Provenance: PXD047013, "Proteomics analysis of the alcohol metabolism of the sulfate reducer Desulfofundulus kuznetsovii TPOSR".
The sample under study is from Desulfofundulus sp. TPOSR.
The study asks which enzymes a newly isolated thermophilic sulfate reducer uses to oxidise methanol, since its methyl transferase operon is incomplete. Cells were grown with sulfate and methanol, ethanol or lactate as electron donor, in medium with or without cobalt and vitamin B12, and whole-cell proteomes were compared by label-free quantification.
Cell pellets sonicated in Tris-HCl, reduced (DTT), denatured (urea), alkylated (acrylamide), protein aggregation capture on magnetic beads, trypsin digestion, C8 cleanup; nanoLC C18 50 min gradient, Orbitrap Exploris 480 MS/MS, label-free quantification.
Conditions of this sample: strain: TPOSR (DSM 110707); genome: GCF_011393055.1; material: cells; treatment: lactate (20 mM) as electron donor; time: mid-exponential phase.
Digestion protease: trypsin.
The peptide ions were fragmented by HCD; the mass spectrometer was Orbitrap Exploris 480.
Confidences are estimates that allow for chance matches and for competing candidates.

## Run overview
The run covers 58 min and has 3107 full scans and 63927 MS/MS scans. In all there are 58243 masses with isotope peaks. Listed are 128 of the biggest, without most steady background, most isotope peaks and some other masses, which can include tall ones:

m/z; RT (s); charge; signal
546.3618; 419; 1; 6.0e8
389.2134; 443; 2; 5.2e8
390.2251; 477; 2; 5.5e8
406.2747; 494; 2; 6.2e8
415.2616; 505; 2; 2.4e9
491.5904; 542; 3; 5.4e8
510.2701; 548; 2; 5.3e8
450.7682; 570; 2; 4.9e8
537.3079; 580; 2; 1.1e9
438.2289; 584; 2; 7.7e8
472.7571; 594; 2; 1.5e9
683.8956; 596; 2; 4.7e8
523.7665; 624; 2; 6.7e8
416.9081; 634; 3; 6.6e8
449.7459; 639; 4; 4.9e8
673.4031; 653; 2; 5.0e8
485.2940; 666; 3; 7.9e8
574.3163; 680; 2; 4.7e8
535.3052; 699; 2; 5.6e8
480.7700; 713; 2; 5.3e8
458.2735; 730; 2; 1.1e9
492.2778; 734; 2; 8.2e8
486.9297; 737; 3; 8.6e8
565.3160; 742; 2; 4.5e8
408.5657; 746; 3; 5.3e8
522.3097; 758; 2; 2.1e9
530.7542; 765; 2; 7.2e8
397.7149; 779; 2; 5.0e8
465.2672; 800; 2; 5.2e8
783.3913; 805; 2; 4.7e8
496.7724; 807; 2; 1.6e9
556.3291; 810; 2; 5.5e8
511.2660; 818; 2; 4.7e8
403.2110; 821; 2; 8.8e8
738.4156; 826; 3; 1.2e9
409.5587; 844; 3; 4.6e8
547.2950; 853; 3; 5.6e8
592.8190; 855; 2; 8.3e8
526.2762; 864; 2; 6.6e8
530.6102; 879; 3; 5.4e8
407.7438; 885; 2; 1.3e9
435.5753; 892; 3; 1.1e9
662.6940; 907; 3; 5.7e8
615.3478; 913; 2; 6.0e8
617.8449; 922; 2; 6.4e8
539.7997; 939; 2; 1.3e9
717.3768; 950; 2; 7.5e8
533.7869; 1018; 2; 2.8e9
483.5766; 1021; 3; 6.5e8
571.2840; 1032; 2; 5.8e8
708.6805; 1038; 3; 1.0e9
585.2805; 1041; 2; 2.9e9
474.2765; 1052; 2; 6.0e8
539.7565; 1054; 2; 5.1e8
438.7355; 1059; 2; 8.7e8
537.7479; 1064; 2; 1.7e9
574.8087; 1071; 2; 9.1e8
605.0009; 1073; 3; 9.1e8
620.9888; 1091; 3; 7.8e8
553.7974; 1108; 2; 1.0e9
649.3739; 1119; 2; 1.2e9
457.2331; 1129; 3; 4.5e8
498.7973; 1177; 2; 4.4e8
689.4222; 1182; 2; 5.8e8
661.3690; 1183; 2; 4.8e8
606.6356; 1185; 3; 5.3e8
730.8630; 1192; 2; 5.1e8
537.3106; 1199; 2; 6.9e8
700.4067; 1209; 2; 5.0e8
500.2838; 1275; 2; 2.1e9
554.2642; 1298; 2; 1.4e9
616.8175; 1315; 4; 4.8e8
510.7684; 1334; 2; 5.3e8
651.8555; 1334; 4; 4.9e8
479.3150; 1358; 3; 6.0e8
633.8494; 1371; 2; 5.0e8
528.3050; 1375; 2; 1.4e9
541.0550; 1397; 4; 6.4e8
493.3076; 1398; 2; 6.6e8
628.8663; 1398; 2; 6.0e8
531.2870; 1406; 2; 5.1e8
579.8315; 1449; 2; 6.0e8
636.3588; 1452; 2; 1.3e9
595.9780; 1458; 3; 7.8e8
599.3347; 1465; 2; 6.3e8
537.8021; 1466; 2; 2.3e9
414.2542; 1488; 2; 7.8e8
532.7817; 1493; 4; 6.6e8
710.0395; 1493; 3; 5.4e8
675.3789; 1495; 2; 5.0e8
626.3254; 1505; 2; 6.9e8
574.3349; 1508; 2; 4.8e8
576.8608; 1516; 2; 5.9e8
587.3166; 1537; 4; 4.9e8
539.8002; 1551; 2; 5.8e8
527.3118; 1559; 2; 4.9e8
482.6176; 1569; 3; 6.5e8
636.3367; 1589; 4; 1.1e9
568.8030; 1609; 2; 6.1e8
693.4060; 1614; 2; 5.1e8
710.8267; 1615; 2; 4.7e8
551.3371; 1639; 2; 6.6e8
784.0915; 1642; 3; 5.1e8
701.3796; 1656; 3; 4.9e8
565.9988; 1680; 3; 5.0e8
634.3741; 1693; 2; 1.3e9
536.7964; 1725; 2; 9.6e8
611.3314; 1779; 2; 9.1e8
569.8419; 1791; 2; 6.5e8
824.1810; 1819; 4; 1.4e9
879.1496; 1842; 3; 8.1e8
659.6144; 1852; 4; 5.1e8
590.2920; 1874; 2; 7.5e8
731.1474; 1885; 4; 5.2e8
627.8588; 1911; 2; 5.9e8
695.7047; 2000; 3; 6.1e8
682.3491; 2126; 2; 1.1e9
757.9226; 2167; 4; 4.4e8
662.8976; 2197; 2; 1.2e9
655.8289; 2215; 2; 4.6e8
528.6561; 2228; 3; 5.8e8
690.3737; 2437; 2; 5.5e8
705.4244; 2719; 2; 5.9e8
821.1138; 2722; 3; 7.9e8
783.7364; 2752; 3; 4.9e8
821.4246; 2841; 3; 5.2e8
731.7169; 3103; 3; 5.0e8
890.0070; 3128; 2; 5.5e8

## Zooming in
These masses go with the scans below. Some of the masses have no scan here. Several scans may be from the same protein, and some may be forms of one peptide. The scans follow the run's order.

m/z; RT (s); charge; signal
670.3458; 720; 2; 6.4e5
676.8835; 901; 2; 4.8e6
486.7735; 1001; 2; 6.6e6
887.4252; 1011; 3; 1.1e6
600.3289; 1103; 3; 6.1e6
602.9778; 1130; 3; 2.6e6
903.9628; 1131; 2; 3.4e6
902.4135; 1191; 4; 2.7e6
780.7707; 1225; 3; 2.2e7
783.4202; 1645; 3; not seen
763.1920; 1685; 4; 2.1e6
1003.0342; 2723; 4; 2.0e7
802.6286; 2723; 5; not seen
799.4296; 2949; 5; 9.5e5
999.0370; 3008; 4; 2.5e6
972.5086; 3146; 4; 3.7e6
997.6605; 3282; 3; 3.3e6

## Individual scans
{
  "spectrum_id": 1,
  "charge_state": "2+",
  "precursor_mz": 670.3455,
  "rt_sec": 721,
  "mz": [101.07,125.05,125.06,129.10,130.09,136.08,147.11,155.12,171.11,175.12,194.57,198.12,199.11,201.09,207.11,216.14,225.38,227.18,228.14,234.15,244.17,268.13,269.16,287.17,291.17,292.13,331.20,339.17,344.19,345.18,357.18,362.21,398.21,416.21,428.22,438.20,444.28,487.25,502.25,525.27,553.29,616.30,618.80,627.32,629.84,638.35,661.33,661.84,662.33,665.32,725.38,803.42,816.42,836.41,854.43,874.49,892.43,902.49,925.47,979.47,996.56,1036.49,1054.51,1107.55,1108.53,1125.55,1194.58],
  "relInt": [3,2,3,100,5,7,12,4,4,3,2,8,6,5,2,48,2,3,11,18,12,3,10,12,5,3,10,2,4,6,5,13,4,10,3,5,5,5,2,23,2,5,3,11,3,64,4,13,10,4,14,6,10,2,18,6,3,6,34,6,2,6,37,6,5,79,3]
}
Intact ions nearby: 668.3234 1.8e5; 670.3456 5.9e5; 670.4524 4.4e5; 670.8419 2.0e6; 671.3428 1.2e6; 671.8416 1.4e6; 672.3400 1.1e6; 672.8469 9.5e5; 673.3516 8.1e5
Possible identities:
- YAGRGGLGAVM[Oxidation]GSK (confidence 0.99)
From: Aldehyde:ferredoxin oxidoreductase (SAMN02745219_01163, A0A1M6EA57, Desulfofundulus thermosubterraneus)
Peak identities:
y1-18: 129.10
y1-17: 130.09
Y immonium: 136.08
y1: 147.11
a2: 207.11
y2-18: 216.14
GGL internal: 228.14
y2: 234.15
y3: 291.17
b3: 292.13
y4: 438.20
b11^2: 525.27
y12^2: 553.29
precursor-64^2: 638.35
precursor-18^2: 661.33
precursor-17^2: 661.84
y7: 665.32
b9: 803.42
a10: 874.49
b10: 902.49

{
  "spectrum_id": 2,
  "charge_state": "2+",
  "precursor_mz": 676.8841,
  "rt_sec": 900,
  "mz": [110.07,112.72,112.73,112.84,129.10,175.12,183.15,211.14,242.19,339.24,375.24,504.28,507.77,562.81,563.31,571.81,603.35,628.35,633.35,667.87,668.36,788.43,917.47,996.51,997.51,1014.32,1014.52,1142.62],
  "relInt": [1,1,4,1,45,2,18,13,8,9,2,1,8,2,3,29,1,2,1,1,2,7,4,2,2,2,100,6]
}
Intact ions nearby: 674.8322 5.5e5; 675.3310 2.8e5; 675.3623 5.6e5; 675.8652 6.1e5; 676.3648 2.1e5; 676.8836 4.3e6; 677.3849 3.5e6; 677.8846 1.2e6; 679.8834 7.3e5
Possible identities:
- PLKPEGQVELSR (confidence 0.99)
From: a variant or close relative of Aldehyde:ferredoxin oxidoreductase (SAMN02745219_01163, A0A1M6EA57, Desulfofundulus thermosubterraneus)
Peak identities:
y1: 175.12
a2: 183.15
b2: 211.14
LK internal: 242.19
b3: 339.24
y3: 375.24
y4: 504.28
y9^2: 507.77
y10-18^2: 562.81
y10-17^2: 563.31
y10^2: 571.81
y5: 603.35
y11^2: 628.35
precursor-18^2: 667.87
y7: 788.43
y8: 917.47
y9-18: 996.51
y9-17: 997.51
y9: 1014.52
y10: 1142.62

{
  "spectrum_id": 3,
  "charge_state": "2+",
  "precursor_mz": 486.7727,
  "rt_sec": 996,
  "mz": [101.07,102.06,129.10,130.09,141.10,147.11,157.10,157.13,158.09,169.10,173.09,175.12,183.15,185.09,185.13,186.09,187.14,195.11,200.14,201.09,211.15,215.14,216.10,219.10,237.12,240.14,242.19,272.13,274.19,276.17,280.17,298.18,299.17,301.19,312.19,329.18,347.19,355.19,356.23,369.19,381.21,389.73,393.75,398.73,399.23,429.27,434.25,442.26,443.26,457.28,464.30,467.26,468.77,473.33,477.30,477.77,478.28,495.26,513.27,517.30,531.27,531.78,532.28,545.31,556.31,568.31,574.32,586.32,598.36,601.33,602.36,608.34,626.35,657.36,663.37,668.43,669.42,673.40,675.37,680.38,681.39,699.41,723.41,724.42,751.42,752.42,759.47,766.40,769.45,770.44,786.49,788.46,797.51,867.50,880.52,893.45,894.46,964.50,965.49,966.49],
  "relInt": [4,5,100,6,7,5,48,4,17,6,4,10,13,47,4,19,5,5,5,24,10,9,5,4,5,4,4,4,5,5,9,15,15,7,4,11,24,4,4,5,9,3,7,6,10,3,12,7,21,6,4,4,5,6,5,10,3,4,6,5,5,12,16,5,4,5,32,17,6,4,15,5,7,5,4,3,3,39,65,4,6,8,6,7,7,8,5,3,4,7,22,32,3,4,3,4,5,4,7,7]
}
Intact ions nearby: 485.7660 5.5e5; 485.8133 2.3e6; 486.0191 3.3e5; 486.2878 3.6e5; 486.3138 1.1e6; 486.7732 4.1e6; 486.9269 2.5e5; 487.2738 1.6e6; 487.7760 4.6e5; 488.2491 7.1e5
Possible identities:
- SPLTGGIKEA (confidence 0.99)
From: Aldehyde:ferredoxin oxidoreductase (SAMN02745219_01163, A0A1M6EA57, Desulfofundulus thermosubterraneus)
Peak identities:
E immonium: 102.06
a2: 157.10
PL-28 internal: 183.15
b2: 185.09
LT-28 internal: 187.14
y2-18: 201.09
PL internal: 211.15
LT internal: 215.14
TGG internal: 216.10
y2: 219.10
IK internal: 242.19
b3-18: 280.17
b3: 298.18
PLT internal: 312.19
y3-18: 329.18
y3: 347.19
GGIK internal: 356.23
b4-18: 381.21
b4: 399.23
y9-18^2: 434.25
y9^2: 443.26
precursor-18^2: 477.77
b6-18: 495.26
b6: 513.27
y5: 517.30
y6-18: 556.31
y6: 574.32
a7: 598.36
b7-18: 608.34
b7: 626.35
y7-18: 657.36
y7: 675.37
y8-18: 770.44
y8: 788.46
y9-18: 867.50

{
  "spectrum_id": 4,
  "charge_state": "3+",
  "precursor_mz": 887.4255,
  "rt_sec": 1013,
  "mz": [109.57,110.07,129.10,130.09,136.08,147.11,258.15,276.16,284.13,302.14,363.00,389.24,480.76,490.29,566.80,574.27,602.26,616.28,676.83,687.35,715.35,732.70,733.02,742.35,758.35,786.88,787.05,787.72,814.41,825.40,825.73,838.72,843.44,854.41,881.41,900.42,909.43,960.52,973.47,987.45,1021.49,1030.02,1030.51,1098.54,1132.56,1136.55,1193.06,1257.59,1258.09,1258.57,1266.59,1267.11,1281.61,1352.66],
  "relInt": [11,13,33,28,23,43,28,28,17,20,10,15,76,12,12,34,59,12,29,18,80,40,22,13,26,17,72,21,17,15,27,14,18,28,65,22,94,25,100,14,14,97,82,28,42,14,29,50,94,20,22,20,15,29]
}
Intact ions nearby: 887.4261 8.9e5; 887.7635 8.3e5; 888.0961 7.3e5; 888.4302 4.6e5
Possible identities:
- VSDYHLKGSTGYGYGDQGRETLEK (confidence 0.99)
From: Cystathionine beta-lyase family protein involved in aluminum resistance (SAMN02745219_00443, A0A1M6BM43, Desulfofundulus thermosubterraneus)
Peak identities:
H immonium: 110.07
y1-18: 129.10
y1-17: 130.09
Y immonium: 136.08
y1: 147.11
y2-18: 258.15
y2: 276.16
b3-18: 284.13
b3: 302.14
y3: 389.24
y8^2: 480.76
y4: 490.29
a5: 574.27
b5: 602.26
y12^2: 676.83
a6: 687.35
b6: 715.35
y13^2: 758.35
y22^3: 825.40
y22^3 M+1: 825.73
b7: 843.44
y23^3: 854.41
y17-18^2: 900.42
y17^2: 909.43
y8: 960.52
y18^2: 973.47
b19^2: 1021.49
y19^2: 1030.02
y20^2: 1098.54
y10: 1132.56
b22^2: 1193.06
b23^2: 1257.59
b23^2 M+1: 1258.09
y12: 1352.66

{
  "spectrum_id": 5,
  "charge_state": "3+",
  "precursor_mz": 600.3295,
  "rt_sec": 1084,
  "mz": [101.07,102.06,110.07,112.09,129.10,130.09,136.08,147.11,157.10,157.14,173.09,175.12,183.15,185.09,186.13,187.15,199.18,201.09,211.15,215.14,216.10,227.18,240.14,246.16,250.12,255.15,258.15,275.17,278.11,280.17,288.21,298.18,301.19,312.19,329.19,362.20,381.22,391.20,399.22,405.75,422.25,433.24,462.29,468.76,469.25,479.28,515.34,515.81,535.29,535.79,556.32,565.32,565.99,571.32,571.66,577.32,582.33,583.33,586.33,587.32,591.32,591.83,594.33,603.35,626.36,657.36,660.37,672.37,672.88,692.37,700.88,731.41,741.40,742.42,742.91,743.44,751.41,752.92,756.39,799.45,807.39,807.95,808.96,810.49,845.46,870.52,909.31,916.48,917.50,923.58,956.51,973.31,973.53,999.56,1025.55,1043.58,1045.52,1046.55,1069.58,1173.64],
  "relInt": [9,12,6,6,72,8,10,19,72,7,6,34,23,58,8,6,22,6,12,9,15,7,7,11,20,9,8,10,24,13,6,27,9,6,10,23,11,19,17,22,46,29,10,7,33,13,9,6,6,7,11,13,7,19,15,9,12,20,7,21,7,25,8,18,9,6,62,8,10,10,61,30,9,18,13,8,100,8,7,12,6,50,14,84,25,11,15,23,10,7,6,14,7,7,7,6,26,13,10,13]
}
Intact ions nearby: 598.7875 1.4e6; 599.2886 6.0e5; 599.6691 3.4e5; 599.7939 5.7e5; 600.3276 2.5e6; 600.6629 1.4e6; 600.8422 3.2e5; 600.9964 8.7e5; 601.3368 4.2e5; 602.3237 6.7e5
Compared with scan 3, this peptide measures about 826.44 Da heavier. Shared peaks include that scan's b2, b3, b4 and b7. Shifted by that mass: scan 3's y2 to 1045.52 (y11 here), y3 to 1173.64 (y12 here).
Possible identities:
- SPLTGGIKEANAGGIASQK (confidence 0.99)
From: Aldehyde:ferredoxin oxidoreductase (SAMN02745219_01163, A0A1M6EA57, Desulfofundulus thermosubterraneus)
Peak identities:
Q immonium: 101.07
E immonium: 102.06
y1-18: 129.10
y1-17: 130.09
y1: 147.11
a2: 157.10
y3-17^2: 173.09
PL-28 internal: 183.15
b2: 185.09
LT-28 internal: 187.15
EA internal: 201.09
PL internal: 211.15
LT internal: 215.14
SQ internal: 216.10
y2-17: 258.15
y2: 275.17
b3-18: 280.17
b3: 298.18
PLT internal: 312.19
KEA internal: 329.19
y3: 362.20
b4-18: 381.22
b4: 399.22
y4: 433.24
b10-18^2: 468.76
b10-17^2: 469.25
y18^3: 571.32
y6-17: 586.33
y12^2: 587.32
precursor-18^3: 594.33
y6: 603.35
b7: 626.36
y7: 660.37
y14^2: 672.37
y14^2 M+1: 672.88
y15-17^2: 692.37
y15^2: 700.88
y8: 731.41
y16^2: 751.41
y17^2: 807.95
y9: 845.46
y10: 916.48
y11: 1045.52
y12: 1173.64

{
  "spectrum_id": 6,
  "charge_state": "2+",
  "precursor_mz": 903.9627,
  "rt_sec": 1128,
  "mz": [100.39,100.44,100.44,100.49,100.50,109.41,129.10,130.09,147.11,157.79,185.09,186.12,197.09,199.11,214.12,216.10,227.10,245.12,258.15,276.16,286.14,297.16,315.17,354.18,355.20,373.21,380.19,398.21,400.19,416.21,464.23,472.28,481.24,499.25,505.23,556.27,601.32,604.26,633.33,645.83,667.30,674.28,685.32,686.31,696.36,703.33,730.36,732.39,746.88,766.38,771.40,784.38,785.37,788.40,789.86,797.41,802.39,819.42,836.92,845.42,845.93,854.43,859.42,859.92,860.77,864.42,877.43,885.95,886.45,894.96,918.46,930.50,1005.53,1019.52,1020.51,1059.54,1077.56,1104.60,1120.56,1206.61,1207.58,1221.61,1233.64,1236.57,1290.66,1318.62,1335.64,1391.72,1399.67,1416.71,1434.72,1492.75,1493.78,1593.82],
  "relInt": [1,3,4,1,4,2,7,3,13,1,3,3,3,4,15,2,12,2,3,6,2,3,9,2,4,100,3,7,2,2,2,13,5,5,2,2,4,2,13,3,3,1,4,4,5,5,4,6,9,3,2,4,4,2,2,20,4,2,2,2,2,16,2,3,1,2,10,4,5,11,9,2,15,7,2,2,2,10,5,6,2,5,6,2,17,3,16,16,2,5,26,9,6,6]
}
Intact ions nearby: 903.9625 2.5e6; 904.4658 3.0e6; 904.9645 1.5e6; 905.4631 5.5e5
Possible identities:
- VNTTTGEVKFEEVPEK (confidence 0.99)
From: Aldehyde:ferredoxin oxidoreductase (SAMN02745219_01163, A0A1M6EA57, Desulfofundulus thermosubterraneus)
Peak identities:
y1-18: 129.10
y1-17: 130.09
y1: 147.11
a2: 186.12
b2-17: 197.09
PE-28 internal: 199.11
b2: 214.12
NT internal: 216.10
PE internal: 227.10
y2-18: 258.15
y2: 276.16
GEV internal: 286.14
b3-18: 297.16
b3: 315.17
y3-18: 355.20
y3: 373.21
b4-18: 398.21
b4: 416.21
y4: 472.28
b5-18: 499.25
FEEV internal: 505.23
b6-18: 556.27
y5: 601.32
y11^2: 645.83
b7-18: 685.32
b7-17: 686.31
y12^2: 696.36
b7: 703.33
y6: 730.36
y13^2: 746.88
b14^2: 766.38
b8-18: 784.38
b8-17: 785.37
y14-18^2: 788.40
y14^2: 797.41
b8: 802.39
y15-18^2: 845.42
y15-17^2: 845.93
y15^2: 854.43
y7-18: 859.42
y7: 877.43
precursor-18^2: 894.96
b9: 930.50
y8: 1005.53
b10-18: 1059.54
b10: 1077.56
y9: 1104.60
b11: 1206.61
y10: 1233.64
y11: 1290.66
b12-17: 1318.62
b12: 1335.64
y12: 1391.72
b13-18: 1416.71
b13: 1434.72
y13: 1492.75
y14: 1593.82

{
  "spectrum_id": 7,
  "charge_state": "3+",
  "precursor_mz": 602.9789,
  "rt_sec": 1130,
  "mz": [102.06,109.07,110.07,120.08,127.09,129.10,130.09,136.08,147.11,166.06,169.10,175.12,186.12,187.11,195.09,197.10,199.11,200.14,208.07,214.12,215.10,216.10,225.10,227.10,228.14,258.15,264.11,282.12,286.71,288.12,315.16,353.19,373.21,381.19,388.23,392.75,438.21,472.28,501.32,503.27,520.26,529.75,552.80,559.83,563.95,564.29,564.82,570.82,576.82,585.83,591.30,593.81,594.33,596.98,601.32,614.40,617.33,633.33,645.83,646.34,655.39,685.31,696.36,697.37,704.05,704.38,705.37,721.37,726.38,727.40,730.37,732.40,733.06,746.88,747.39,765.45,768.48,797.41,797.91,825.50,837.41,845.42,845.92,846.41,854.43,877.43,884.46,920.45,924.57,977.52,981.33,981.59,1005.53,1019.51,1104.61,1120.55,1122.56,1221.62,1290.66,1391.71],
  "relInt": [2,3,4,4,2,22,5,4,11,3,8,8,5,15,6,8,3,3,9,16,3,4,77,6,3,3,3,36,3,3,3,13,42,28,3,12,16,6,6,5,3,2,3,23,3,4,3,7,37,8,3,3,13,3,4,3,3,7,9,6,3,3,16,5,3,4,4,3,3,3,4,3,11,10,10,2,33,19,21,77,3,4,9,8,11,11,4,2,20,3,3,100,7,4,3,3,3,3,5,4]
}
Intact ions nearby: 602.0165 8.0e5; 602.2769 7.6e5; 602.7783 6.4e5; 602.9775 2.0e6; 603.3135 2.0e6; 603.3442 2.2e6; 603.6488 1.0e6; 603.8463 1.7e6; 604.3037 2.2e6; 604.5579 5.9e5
Same neutral mass as scan 6, in a different charge state and at about the same time. The peaks in common include scan 6's y9, y11, y11^2, y12, y12^2, y13^2, y14^2 and y15^2.
Possible identities:
- VNTTTGEVKFEEVPEK (confidence 0.99)
From: Aldehyde:ferredoxin oxidoreductase (SAMN02745219_01163, A0A1M6EA57, Desulfofundulus thermosubterraneus)
Peak identities:
E immonium: 102.06
F immonium: 120.08
y1-18: 129.10
y1-17: 130.09
y1: 147.11
a2: 186.12
y3^2: 187.11
b2: 214.12
y2-18: 258.15
TGE internal: 288.12
b3: 315.16
y3: 373.21
y4: 472.28
y8^2: 503.27
y9^2: 552.80
precursor-18^3: 596.98
y5: 601.32
y10^2: 617.33
y11^2: 645.83
b7-18: 685.31
y12^2: 696.36
y6: 730.37
y13^2: 746.88
y13^2 M+1: 747.39
y14^2: 797.41
y14^2 M+1: 797.91
y15-18^2: 845.42
y15-17^2: 845.92
y15^2: 854.43
y7: 877.43
y8: 1005.53
y9: 1104.61
y11: 1290.66
y12: 1391.71
Likely interfering peptide: SHGVGPGILAAAR/2 at m/z 603.35, with y1 175.12, b2 225.10, b3 282.12, b4 381.19, y4 388.23, b5 438.21, y5 501.32, y6 614.40, b8 705.37, y8 768.48, y9 825.50, y10 924.57, y11 981.59

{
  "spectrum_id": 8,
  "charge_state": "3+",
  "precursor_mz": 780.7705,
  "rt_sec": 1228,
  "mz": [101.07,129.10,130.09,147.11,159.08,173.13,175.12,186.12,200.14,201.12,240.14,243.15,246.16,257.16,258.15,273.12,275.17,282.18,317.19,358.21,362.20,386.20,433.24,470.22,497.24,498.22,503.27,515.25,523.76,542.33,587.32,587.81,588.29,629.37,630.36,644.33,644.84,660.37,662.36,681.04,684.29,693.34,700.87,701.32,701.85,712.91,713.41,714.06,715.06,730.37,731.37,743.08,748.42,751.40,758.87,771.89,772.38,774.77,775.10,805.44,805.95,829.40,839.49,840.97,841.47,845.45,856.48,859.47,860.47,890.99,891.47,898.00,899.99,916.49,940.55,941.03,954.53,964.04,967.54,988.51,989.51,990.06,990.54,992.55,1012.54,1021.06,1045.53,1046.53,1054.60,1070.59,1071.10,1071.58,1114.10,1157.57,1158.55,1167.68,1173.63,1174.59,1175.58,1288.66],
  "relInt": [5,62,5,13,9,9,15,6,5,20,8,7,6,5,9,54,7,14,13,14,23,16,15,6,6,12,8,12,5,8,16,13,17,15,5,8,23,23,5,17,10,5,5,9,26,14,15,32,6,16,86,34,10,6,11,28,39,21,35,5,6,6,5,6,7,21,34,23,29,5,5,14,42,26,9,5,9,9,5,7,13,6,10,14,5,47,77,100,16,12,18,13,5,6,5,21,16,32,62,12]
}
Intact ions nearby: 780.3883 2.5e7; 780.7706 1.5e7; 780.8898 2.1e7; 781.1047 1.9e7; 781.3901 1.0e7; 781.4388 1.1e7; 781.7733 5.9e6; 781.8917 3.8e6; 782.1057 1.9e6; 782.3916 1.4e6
Relative to scan 5, the neutral mass is about 541.32 Da heavier. The peaks in common include scan 5's y7, y9, y10, y11, y12, y12^2, y15^2 and y16^2. Moved by the same mass: that scan's b4 to 940.55 (b10 here), b7 to 1167.68 (b13 here).
Possible identities:
- LSVGGKSPLTGGIKEANAGGIASQK (confidence 0.99)
From: Aldehyde:ferredoxin oxidoreductase (SAMN02745219_01163, A0A1M6EA57, Desulfofundulus thermosubterraneus)
Peak identities:
Q immonium: 101.07
y1-18: 129.10
y1-17: 130.09
y1: 147.11
TG internal: 159.08
a2: 173.13
GK internal: 186.12
b2: 201.12
GGK internal: 243.15
y2-18: 257.16
y2-17: 258.15
y2: 275.17
b3-18: 282.18
y3: 362.20
y4: 433.24
b6: 542.33
y12^2: 587.32
b7: 629.37
y7: 660.37
y22^3: 681.04
y15^2: 700.87
b15^2: 712.91
b15^2 M+1: 713.41
y23^3: 714.06
y24^3: 743.08
b16^2: 748.42
y16^2: 751.40
precursor-18^3: 774.77
precursor-17^3: 775.10
b18^2: 840.97
b18^2 M+1: 841.47
y9: 845.45
y18^2: 856.48
b19-18^2: 860.47
y19-18^2: 890.99
y19-17^2: 891.47
b20^2: 898.00
y19^2: 899.99
y10: 916.49
b10: 940.55
b21^2: 954.53
y20^2: 964.04
b22^2: 990.06
y21^2: 992.55
y22-17^2: 1012.54
y22^2: 1021.06
y11: 1045.53
y11 M+1: 1046.53
b12: 1054.60
y23^2: 1070.59
y23^2 M+1: 1071.10
y24^2: 1114.10
b13: 1167.68
y12: 1173.63

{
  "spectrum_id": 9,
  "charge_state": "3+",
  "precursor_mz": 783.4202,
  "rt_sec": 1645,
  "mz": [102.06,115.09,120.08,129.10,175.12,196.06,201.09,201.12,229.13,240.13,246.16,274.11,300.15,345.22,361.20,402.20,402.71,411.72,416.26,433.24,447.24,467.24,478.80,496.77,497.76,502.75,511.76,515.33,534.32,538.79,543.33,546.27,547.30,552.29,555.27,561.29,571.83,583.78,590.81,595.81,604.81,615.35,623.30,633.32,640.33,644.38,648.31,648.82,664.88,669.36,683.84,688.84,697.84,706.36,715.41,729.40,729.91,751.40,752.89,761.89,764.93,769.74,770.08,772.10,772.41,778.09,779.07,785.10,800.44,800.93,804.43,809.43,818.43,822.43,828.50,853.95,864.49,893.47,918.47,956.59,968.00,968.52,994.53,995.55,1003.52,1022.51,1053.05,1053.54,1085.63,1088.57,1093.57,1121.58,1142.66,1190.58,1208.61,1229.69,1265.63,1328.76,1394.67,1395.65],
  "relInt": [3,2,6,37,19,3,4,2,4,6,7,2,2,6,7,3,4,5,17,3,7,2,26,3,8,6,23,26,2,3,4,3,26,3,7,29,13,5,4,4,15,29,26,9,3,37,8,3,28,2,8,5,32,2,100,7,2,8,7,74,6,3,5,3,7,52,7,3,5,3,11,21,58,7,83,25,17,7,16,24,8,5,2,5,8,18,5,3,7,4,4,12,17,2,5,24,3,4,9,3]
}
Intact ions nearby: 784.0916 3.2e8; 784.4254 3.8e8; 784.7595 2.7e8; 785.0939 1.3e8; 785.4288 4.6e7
Possible identities:
- SGRFDK[Acetyl]ASEVSGEKLAEVAVAR (confidence 0.90)
From: a variant or close relative of Aldehyde:ferredoxin oxidoreductase (SAMN02745219_01163, A0A1M6EA57, Desulfofundulus thermosubterraneus)
Peak identities:
E immonium: 102.06
F immonium: 120.08
y1: 175.12
AE internal: 201.09
y2-17: 229.13
y2: 246.16
SGE internal: 274.11
AEV internal: 300.15
y3: 345.22
GRF internal: 361.20
SGEK internal: 402.20
y4: 416.26
y9^2: 478.80
y5: 515.33
y10^2: 543.33
y11^2: 571.83
y12^2: 615.35
b12-18^2: 623.30
y6: 644.38
y13^2: 664.88
y7: 715.41
y14^2: 729.40
y8: 828.50
y9: 956.59
y10: 1085.63
y11: 1142.66
y12: 1229.69
y13: 1328.76

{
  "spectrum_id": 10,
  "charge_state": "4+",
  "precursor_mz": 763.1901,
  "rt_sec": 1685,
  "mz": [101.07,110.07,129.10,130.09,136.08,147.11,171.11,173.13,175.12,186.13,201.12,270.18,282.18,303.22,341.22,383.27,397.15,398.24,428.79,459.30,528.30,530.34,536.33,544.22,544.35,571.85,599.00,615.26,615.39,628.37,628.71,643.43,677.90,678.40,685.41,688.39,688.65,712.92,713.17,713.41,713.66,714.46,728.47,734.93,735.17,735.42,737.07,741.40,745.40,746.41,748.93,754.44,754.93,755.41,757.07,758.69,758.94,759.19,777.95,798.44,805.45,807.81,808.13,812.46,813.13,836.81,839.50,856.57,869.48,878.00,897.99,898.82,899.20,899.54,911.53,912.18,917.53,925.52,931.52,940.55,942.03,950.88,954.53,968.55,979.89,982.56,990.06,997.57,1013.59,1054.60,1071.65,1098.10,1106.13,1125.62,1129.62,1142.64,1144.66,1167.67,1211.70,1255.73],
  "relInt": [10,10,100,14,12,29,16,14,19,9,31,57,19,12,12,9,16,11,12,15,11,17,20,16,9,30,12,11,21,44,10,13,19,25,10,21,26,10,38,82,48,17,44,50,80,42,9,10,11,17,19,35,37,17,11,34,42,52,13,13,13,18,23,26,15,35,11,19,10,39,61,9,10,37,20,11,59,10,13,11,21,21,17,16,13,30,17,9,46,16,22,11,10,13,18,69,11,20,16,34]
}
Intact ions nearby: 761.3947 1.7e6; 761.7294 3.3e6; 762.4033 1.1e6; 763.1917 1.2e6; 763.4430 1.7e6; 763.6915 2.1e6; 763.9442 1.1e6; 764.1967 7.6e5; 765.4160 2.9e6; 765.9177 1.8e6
Relative to scan 8, this peptide measures about 709.44 Da heavier. The peaks in common include that scan's b10, b12, b13, b15^2, b20^2, b21^2, b22^2 and y1. Shifted by that mass, divided by the ion's charge: scan 8's y3 to 1071.65 (y10 here), y12^2 to 942.03 (y19^2 here), y16^2 to 1106.13 (y23^2 here), y22^3 to 917.53 (y29^3 here).
Possible identities:
- LSVGGKSPLTGGIKEANAGGIASQKLANLGIK (confidence 0.99)
From: Aldehyde:ferredoxin oxidoreductase (SAMN02745219_01163, A0A1M6EA57, Desulfofundulus thermosubterraneus)
Peak identities:
Q immonium: 101.07
y1-18: 129.10
y1-17: 130.09
y1: 147.11
a2: 173.13
b2: 201.12
b3-18: 282.18
y8^2: 428.79
y10^2: 536.33
y5: 544.35
y11^2: 571.85
b20^3: 599.00
y6: 615.39
y19^3: 628.37
y14^2: 685.41
y29^4: 688.39
y29^4 M+1: 688.65
b15^2: 712.92
y30^4: 713.17
y30^4 M+1: 713.41
y30^4 M+2: 713.66
y7: 728.47
precursor-18^4: 758.69
precursor-17^4: 758.94
precursor-17^4 M+1: 759.19
y16^2: 777.95
b17^2: 805.45
y25^3: 807.81
b26^3: 812.46
y26^3: 836.81
b9: 839.50
y8: 856.57
b19^2: 869.48
y18^2: 878.00
b20^2: 897.99
y29^3: 917.53
b10: 940.55
y19^2: 942.03
b21^2: 954.53
b31^3: 968.55
b22^2: 990.06
b11: 997.57
b12: 1054.60
y10: 1071.65
y23^2: 1106.13
b13: 1167.67

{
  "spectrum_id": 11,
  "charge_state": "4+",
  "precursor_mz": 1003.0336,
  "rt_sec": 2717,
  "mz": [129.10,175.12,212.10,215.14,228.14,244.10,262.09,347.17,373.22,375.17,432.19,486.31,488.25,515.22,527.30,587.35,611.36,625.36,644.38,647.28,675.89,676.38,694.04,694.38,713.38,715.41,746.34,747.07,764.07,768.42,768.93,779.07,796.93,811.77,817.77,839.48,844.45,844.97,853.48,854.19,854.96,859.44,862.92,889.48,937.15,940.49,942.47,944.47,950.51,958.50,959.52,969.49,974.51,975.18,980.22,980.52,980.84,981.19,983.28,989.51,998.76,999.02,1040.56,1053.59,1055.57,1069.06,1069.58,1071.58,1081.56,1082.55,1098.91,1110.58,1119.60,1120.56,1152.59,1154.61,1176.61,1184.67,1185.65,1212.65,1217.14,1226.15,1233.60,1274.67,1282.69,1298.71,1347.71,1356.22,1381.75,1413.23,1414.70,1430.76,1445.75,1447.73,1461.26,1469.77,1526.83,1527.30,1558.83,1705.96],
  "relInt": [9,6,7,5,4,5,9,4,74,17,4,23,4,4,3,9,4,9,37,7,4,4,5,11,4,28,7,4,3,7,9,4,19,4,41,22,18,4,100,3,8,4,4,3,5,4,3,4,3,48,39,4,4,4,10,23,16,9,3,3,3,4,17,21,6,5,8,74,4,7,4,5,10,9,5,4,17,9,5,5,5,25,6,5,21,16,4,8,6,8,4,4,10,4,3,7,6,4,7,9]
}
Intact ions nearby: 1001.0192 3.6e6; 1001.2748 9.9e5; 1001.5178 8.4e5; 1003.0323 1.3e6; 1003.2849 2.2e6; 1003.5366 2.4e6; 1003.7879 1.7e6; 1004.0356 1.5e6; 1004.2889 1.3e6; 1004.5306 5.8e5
Possible identities:
- KFADILKNHPVTGQGLPNYGTNVLM[Oxidation]NVINEAGTLPTR (confidence 0.15)
- KFADILKNH[Oxidation]PVTGQGLPNYGTNVLMNVINEAGTLPTR (confidence 0.10)
Positional isomers that this scan does not fully resolve.
From: a variant or close relative of Aldehyde:ferredoxin oxidoreductase (SAMN02745219_01163, A0A1M6EA57, Desulfofundulus thermosubterraneus), if the peptide is right
Peak identities (top candidate):
y1: 175.12
y3: 373.22
PNY internal: 375.17
PNYG internal: 432.19
y4: 486.31
LPNY internal: 488.25
y5: 587.35
y6: 644.38
PNYGTN internal: 647.28
y7: 715.41
y8: 844.45
y9-18: 940.49
y9: 958.50
y10: 1071.58
b30^3: 1098.91
y13-17: 1414.70
b27-17^2: 1461.26
b27^2: 1469.77

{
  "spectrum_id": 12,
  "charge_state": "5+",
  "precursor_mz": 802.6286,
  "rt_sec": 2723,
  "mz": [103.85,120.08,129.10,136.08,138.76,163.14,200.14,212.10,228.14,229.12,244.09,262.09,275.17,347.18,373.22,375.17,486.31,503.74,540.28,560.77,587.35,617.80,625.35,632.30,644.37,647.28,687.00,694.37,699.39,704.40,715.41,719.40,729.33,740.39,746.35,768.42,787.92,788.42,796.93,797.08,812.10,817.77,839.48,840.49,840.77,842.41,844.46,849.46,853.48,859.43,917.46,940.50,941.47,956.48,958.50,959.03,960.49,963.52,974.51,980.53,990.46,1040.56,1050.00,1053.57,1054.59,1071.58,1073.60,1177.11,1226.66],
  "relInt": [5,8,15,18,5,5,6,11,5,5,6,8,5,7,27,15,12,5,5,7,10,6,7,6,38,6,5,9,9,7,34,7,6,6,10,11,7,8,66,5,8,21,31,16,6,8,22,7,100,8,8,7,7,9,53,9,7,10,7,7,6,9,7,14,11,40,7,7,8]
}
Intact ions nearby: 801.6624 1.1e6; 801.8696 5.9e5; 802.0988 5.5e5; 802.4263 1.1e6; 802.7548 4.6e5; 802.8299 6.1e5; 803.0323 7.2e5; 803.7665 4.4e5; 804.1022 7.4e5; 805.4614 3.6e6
Possible identities:
- KFADILKNHPVTGQGLPNYGTNVLM[Oxidation]NVINEAGTLPTR (confidence 0.60)
From: a variant or close relative of Aldehyde:ferredoxin oxidoreductase (SAMN02745219_01163, A0A1M6EA57, Desulfofundulus thermosubterraneus), if the peptide is right
Peak identities:
F immonium: 120.08
Y immonium: 136.08
y3: 373.22
PNY internal: 375.17
y4: 486.31
y5: 587.35
y6: 644.37
PNYGTN internal: 647.28
y7: 715.41
y8: 844.46
y9-18: 940.50
y9-17: 941.47
y9: 958.50
y10-18: 1053.57
y10: 1071.58

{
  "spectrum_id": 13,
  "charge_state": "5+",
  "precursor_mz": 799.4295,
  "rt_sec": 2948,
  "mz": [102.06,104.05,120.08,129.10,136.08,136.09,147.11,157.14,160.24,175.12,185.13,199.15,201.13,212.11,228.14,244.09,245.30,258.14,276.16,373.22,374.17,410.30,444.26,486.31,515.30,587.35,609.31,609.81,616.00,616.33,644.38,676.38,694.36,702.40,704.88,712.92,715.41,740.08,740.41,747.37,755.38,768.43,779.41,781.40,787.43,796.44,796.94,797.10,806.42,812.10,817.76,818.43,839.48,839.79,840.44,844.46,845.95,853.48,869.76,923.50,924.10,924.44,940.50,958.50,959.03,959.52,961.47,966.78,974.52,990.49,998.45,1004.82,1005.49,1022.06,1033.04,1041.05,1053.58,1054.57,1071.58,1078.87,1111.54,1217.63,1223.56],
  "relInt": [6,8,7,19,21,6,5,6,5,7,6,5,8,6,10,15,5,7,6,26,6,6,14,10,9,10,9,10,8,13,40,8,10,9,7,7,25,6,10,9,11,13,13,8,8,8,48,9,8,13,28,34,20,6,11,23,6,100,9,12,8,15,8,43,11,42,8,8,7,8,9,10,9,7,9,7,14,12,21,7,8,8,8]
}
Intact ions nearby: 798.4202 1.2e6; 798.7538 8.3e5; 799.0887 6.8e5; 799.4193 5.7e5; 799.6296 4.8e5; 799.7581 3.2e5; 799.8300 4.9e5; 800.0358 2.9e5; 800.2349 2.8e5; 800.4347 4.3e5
Possible identities:
- KFADILKNHPVTGQGLPNYGTNVLMNVINEAGTLPTR (confidence 0.90)
From: a variant or close relative of Aldehyde:ferredoxin oxidoreductase (SAMN02745219_01163, A0A1M6EA57, Desulfofundulus thermosubterraneus)
Peak identities:
E immonium: 102.06
M immonium: 104.05
F immonium: 120.08
Y immonium: 136.08
y1: 175.12
VTG internal: 258.14
y2: 276.16
y3: 373.22
y4: 486.31
y5: 587.35
y6: 644.38
b13-18^2: 702.40
y7: 715.41
y8: 844.46
y9-18: 940.50
y9: 958.50
y10-18: 1053.58
y10-17: 1054.57
y10: 1071.58

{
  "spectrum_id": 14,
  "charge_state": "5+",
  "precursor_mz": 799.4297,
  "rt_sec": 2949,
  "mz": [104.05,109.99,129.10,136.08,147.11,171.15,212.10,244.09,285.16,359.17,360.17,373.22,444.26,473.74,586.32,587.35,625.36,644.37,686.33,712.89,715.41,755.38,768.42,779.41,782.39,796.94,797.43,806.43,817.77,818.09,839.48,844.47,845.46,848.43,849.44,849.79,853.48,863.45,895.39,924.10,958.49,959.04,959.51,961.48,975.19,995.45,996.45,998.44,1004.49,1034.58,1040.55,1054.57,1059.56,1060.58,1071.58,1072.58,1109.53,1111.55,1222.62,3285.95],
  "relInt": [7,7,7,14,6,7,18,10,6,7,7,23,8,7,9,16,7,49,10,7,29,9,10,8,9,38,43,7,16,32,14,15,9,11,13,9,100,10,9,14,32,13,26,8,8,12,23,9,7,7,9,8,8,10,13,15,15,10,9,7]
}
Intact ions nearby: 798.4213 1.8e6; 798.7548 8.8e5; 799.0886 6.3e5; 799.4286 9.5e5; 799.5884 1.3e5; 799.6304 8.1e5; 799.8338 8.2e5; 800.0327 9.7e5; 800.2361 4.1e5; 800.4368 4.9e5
Same precursor as scan 13 and at about the same time. The peaks in common include that scan's y3, y5, y6, y7, y8, y9 and y10.
Possible identities:
- KFADILKNHPVTGQGLPNYGTNVLMNVINEAGTLPTR (confidence 0.60)
From: a variant or close relative of Aldehyde:ferredoxin oxidoreductase (SAMN02745219_01163, A0A1M6EA57, Desulfofundulus thermosubterraneus), if the peptide is right
Peak identities:
M immonium: 104.05
Y immonium: 136.08
LMN internal: 359.17
y3: 373.22
y5: 587.35
y6: 644.37
y7: 715.41
y8: 844.47
y9: 958.49
y10-17: 1054.57
y10: 1071.58
y10 M+1: 1072.58
y23^2: 1222.62

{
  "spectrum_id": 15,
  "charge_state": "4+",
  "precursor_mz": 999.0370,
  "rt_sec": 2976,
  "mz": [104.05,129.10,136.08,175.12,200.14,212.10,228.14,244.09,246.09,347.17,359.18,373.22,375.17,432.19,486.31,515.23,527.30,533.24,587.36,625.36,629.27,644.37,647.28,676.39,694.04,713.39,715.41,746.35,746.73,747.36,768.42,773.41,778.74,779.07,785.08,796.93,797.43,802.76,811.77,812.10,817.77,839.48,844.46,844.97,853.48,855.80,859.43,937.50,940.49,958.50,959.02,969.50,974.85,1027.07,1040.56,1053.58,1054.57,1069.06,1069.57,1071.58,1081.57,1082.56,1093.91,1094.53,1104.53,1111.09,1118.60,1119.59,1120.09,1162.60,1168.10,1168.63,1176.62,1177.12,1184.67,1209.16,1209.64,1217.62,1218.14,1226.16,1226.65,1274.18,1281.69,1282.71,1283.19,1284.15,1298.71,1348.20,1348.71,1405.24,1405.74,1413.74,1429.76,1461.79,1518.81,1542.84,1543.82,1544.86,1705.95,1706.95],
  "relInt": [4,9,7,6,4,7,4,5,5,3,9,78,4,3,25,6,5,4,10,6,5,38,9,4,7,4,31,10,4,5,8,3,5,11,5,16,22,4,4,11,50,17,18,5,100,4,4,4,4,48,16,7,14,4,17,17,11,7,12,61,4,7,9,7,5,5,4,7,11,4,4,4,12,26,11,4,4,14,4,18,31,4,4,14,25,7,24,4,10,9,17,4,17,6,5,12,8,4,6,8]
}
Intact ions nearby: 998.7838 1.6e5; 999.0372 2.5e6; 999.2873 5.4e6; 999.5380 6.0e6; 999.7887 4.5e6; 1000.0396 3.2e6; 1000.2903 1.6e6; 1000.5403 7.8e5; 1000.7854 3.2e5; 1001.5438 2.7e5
The same neutral mass as scan 13, at another charge and at about the same time. The peaks in common include scan 13's y3, y4, y5, y6, y7, y8, y9 and y10.
Possible identities:
- KFADILKNHPVTGQGLPNYGTNVLMNVINEAGTLPTR (confidence 0.90)
From: a variant or close relative of Aldehyde:ferredoxin oxidoreductase (SAMN02745219_01163, A0A1M6EA57, Desulfofundulus thermosubterraneus)
Peak identities:
M immonium: 104.05
Y immonium: 136.08
y1: 175.12
LMN internal: 359.18
y3: 373.22
PNY internal: 375.17
PNYG internal: 432.19
y4: 486.31
PNYGT internal: 533.24
y5: 587.36
y6: 644.37
PNYGTN internal: 647.28
y7: 715.41
y8: 844.46
y9-18: 940.49
y9: 958.50
b27^3: 974.85
y10-18: 1053.58
y10-17: 1054.57
y10: 1071.58
b27^2: 1461.79

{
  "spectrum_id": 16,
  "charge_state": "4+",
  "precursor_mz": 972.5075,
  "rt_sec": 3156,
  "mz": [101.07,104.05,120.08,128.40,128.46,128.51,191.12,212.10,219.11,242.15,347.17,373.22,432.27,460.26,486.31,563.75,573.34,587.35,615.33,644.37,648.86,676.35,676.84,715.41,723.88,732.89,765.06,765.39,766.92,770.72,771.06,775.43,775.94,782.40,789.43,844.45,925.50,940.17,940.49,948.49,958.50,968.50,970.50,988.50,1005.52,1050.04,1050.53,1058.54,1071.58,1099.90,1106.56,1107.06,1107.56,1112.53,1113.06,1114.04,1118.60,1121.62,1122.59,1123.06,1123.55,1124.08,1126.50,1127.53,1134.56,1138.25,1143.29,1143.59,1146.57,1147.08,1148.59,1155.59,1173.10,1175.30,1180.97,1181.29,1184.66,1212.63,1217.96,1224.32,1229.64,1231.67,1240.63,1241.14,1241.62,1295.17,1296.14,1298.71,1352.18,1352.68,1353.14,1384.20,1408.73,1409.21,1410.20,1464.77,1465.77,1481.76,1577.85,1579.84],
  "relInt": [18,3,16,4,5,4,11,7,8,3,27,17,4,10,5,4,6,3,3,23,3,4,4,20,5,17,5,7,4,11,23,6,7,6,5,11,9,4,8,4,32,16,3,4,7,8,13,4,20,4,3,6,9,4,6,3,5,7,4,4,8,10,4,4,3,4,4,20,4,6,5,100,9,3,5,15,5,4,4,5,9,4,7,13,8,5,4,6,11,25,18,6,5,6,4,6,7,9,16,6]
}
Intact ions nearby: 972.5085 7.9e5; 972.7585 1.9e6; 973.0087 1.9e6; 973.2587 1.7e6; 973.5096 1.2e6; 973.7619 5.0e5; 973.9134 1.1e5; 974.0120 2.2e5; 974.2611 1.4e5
Possible identities:
- FADILKNHPVTGQGLPNYGTNVLMNVINEAGTLPTR with a sodium ion in place of a proton (+21.982 Da) (unlocalised) (confidence 0.40)
From: a variant or close relative of Aldehyde:ferredoxin oxidoreductase (SAMN02745219_01163, A0A1M6EA57, Desulfofundulus thermosubterraneus), if the peptide is right
Peak identities:
Q immonium: 101.07
M immonium: 104.05
F immonium: 120.08
a2: 191.12
b2: 219.11
y3: 373.22
y4: 486.31
y5: 587.35
y6: 644.37
y7: 715.41
y8: 844.45
y9-18: 940.49
y9: 958.50
b9: 1058.54
y10: 1071.58
b32^3: 1134.56
b11-18: 1240.63
b11-17: 1241.62
b26^2: 1408.73

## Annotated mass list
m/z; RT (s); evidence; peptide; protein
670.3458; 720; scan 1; YAGRGGLGAVM[Oxidation]GSK; Aldehyde:ferredoxin oxidoreductase (A0A1M6EA57)
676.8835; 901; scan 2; PLKPEGQVELSR; a variant or close relative of Aldehyde:ferredoxin oxidoreductase (A0A1M6EA57)
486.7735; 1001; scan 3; SPLTGGIKEA; Aldehyde:ferredoxin oxidoreductase (A0A1M6EA57)
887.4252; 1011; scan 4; VSDYHLKGSTGYGYGDQGRETLEK; Cystathionine beta-lyase family protein involved in aluminum resistance (A0A1M6BM43)
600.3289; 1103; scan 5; SPLTGGIKEANAGGIASQK; Aldehyde:ferredoxin oxidoreductase (A0A1M6EA57)
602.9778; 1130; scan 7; VNTTTGEVKFEEVPEK; Aldehyde:ferredoxin oxidoreductase (A0A1M6EA57)
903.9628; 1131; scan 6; VNTTTGEVKFEEVPEK; Aldehyde:ferredoxin oxidoreductase (A0A1M6EA57)
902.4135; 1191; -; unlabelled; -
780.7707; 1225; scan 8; LSVGGKSPLTGGIKEANAGGIASQK; Aldehyde:ferredoxin oxidoreductase (A0A1M6EA57)
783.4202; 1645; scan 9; SGRFDK[Acetyl]ASEVSGEKLAEVAVAR; a variant or close relative of Aldehyde:ferredoxin oxidoreductase (A0A1M6EA57)
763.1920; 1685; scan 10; LSVGGKSPLTGGIKEANAGGIASQKLANLGIK; Aldehyde:ferredoxin oxidoreductase (A0A1M6EA57)
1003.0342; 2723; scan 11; KFADILKNHPVTGQGLPNYGTNVLM[Oxidation]NVINEAGTLPTR (only a guess); a variant or close relative of Aldehyde:ferredoxin oxidoreductase (A0A1M6EA57), if the peptide is right
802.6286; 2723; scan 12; KFADILKNHPVTGQGLPNYGTNVLM[Oxidation]NVINEAGTLPTR (uncertain); a variant or close relative of Aldehyde:ferredoxin oxidoreductase (A0A1M6EA57), if the peptide is right
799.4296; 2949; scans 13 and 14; KFADILKNHPVTGQGLPNYGTNVLMNVINEAGTLPTR; a variant or close relative of Aldehyde:ferredoxin oxidoreductase (A0A1M6EA57)
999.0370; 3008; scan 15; KFADILKNHPVTGQGLPNYGTNVLMNVINEAGTLPTR; a variant or close relative of Aldehyde:ferredoxin oxidoreductase (A0A1M6EA57)
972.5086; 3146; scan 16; FADILKNHPVTGQGLPNYGTNVLMNVINEAGTLPTR plus a sodium ion in place of a proton (+21.982 Da), site not determined (only a guess); a variant or close relative of Aldehyde:ferredoxin oxidoreductase (A0A1M6EA57), if the peptide is right
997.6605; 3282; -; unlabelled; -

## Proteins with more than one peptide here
- Scans 1, 2, 3, 5, 6, 7, 8, 9, 10, 13 and 15: 9 peptides of Aldehyde:ferredoxin oxidoreductase (SAMN02745219_01163, A0A1M6EA57, Desulfofundulus thermosubterraneus) or of its close relatives. Scans 11, 12, 14 and 16 may belong here too.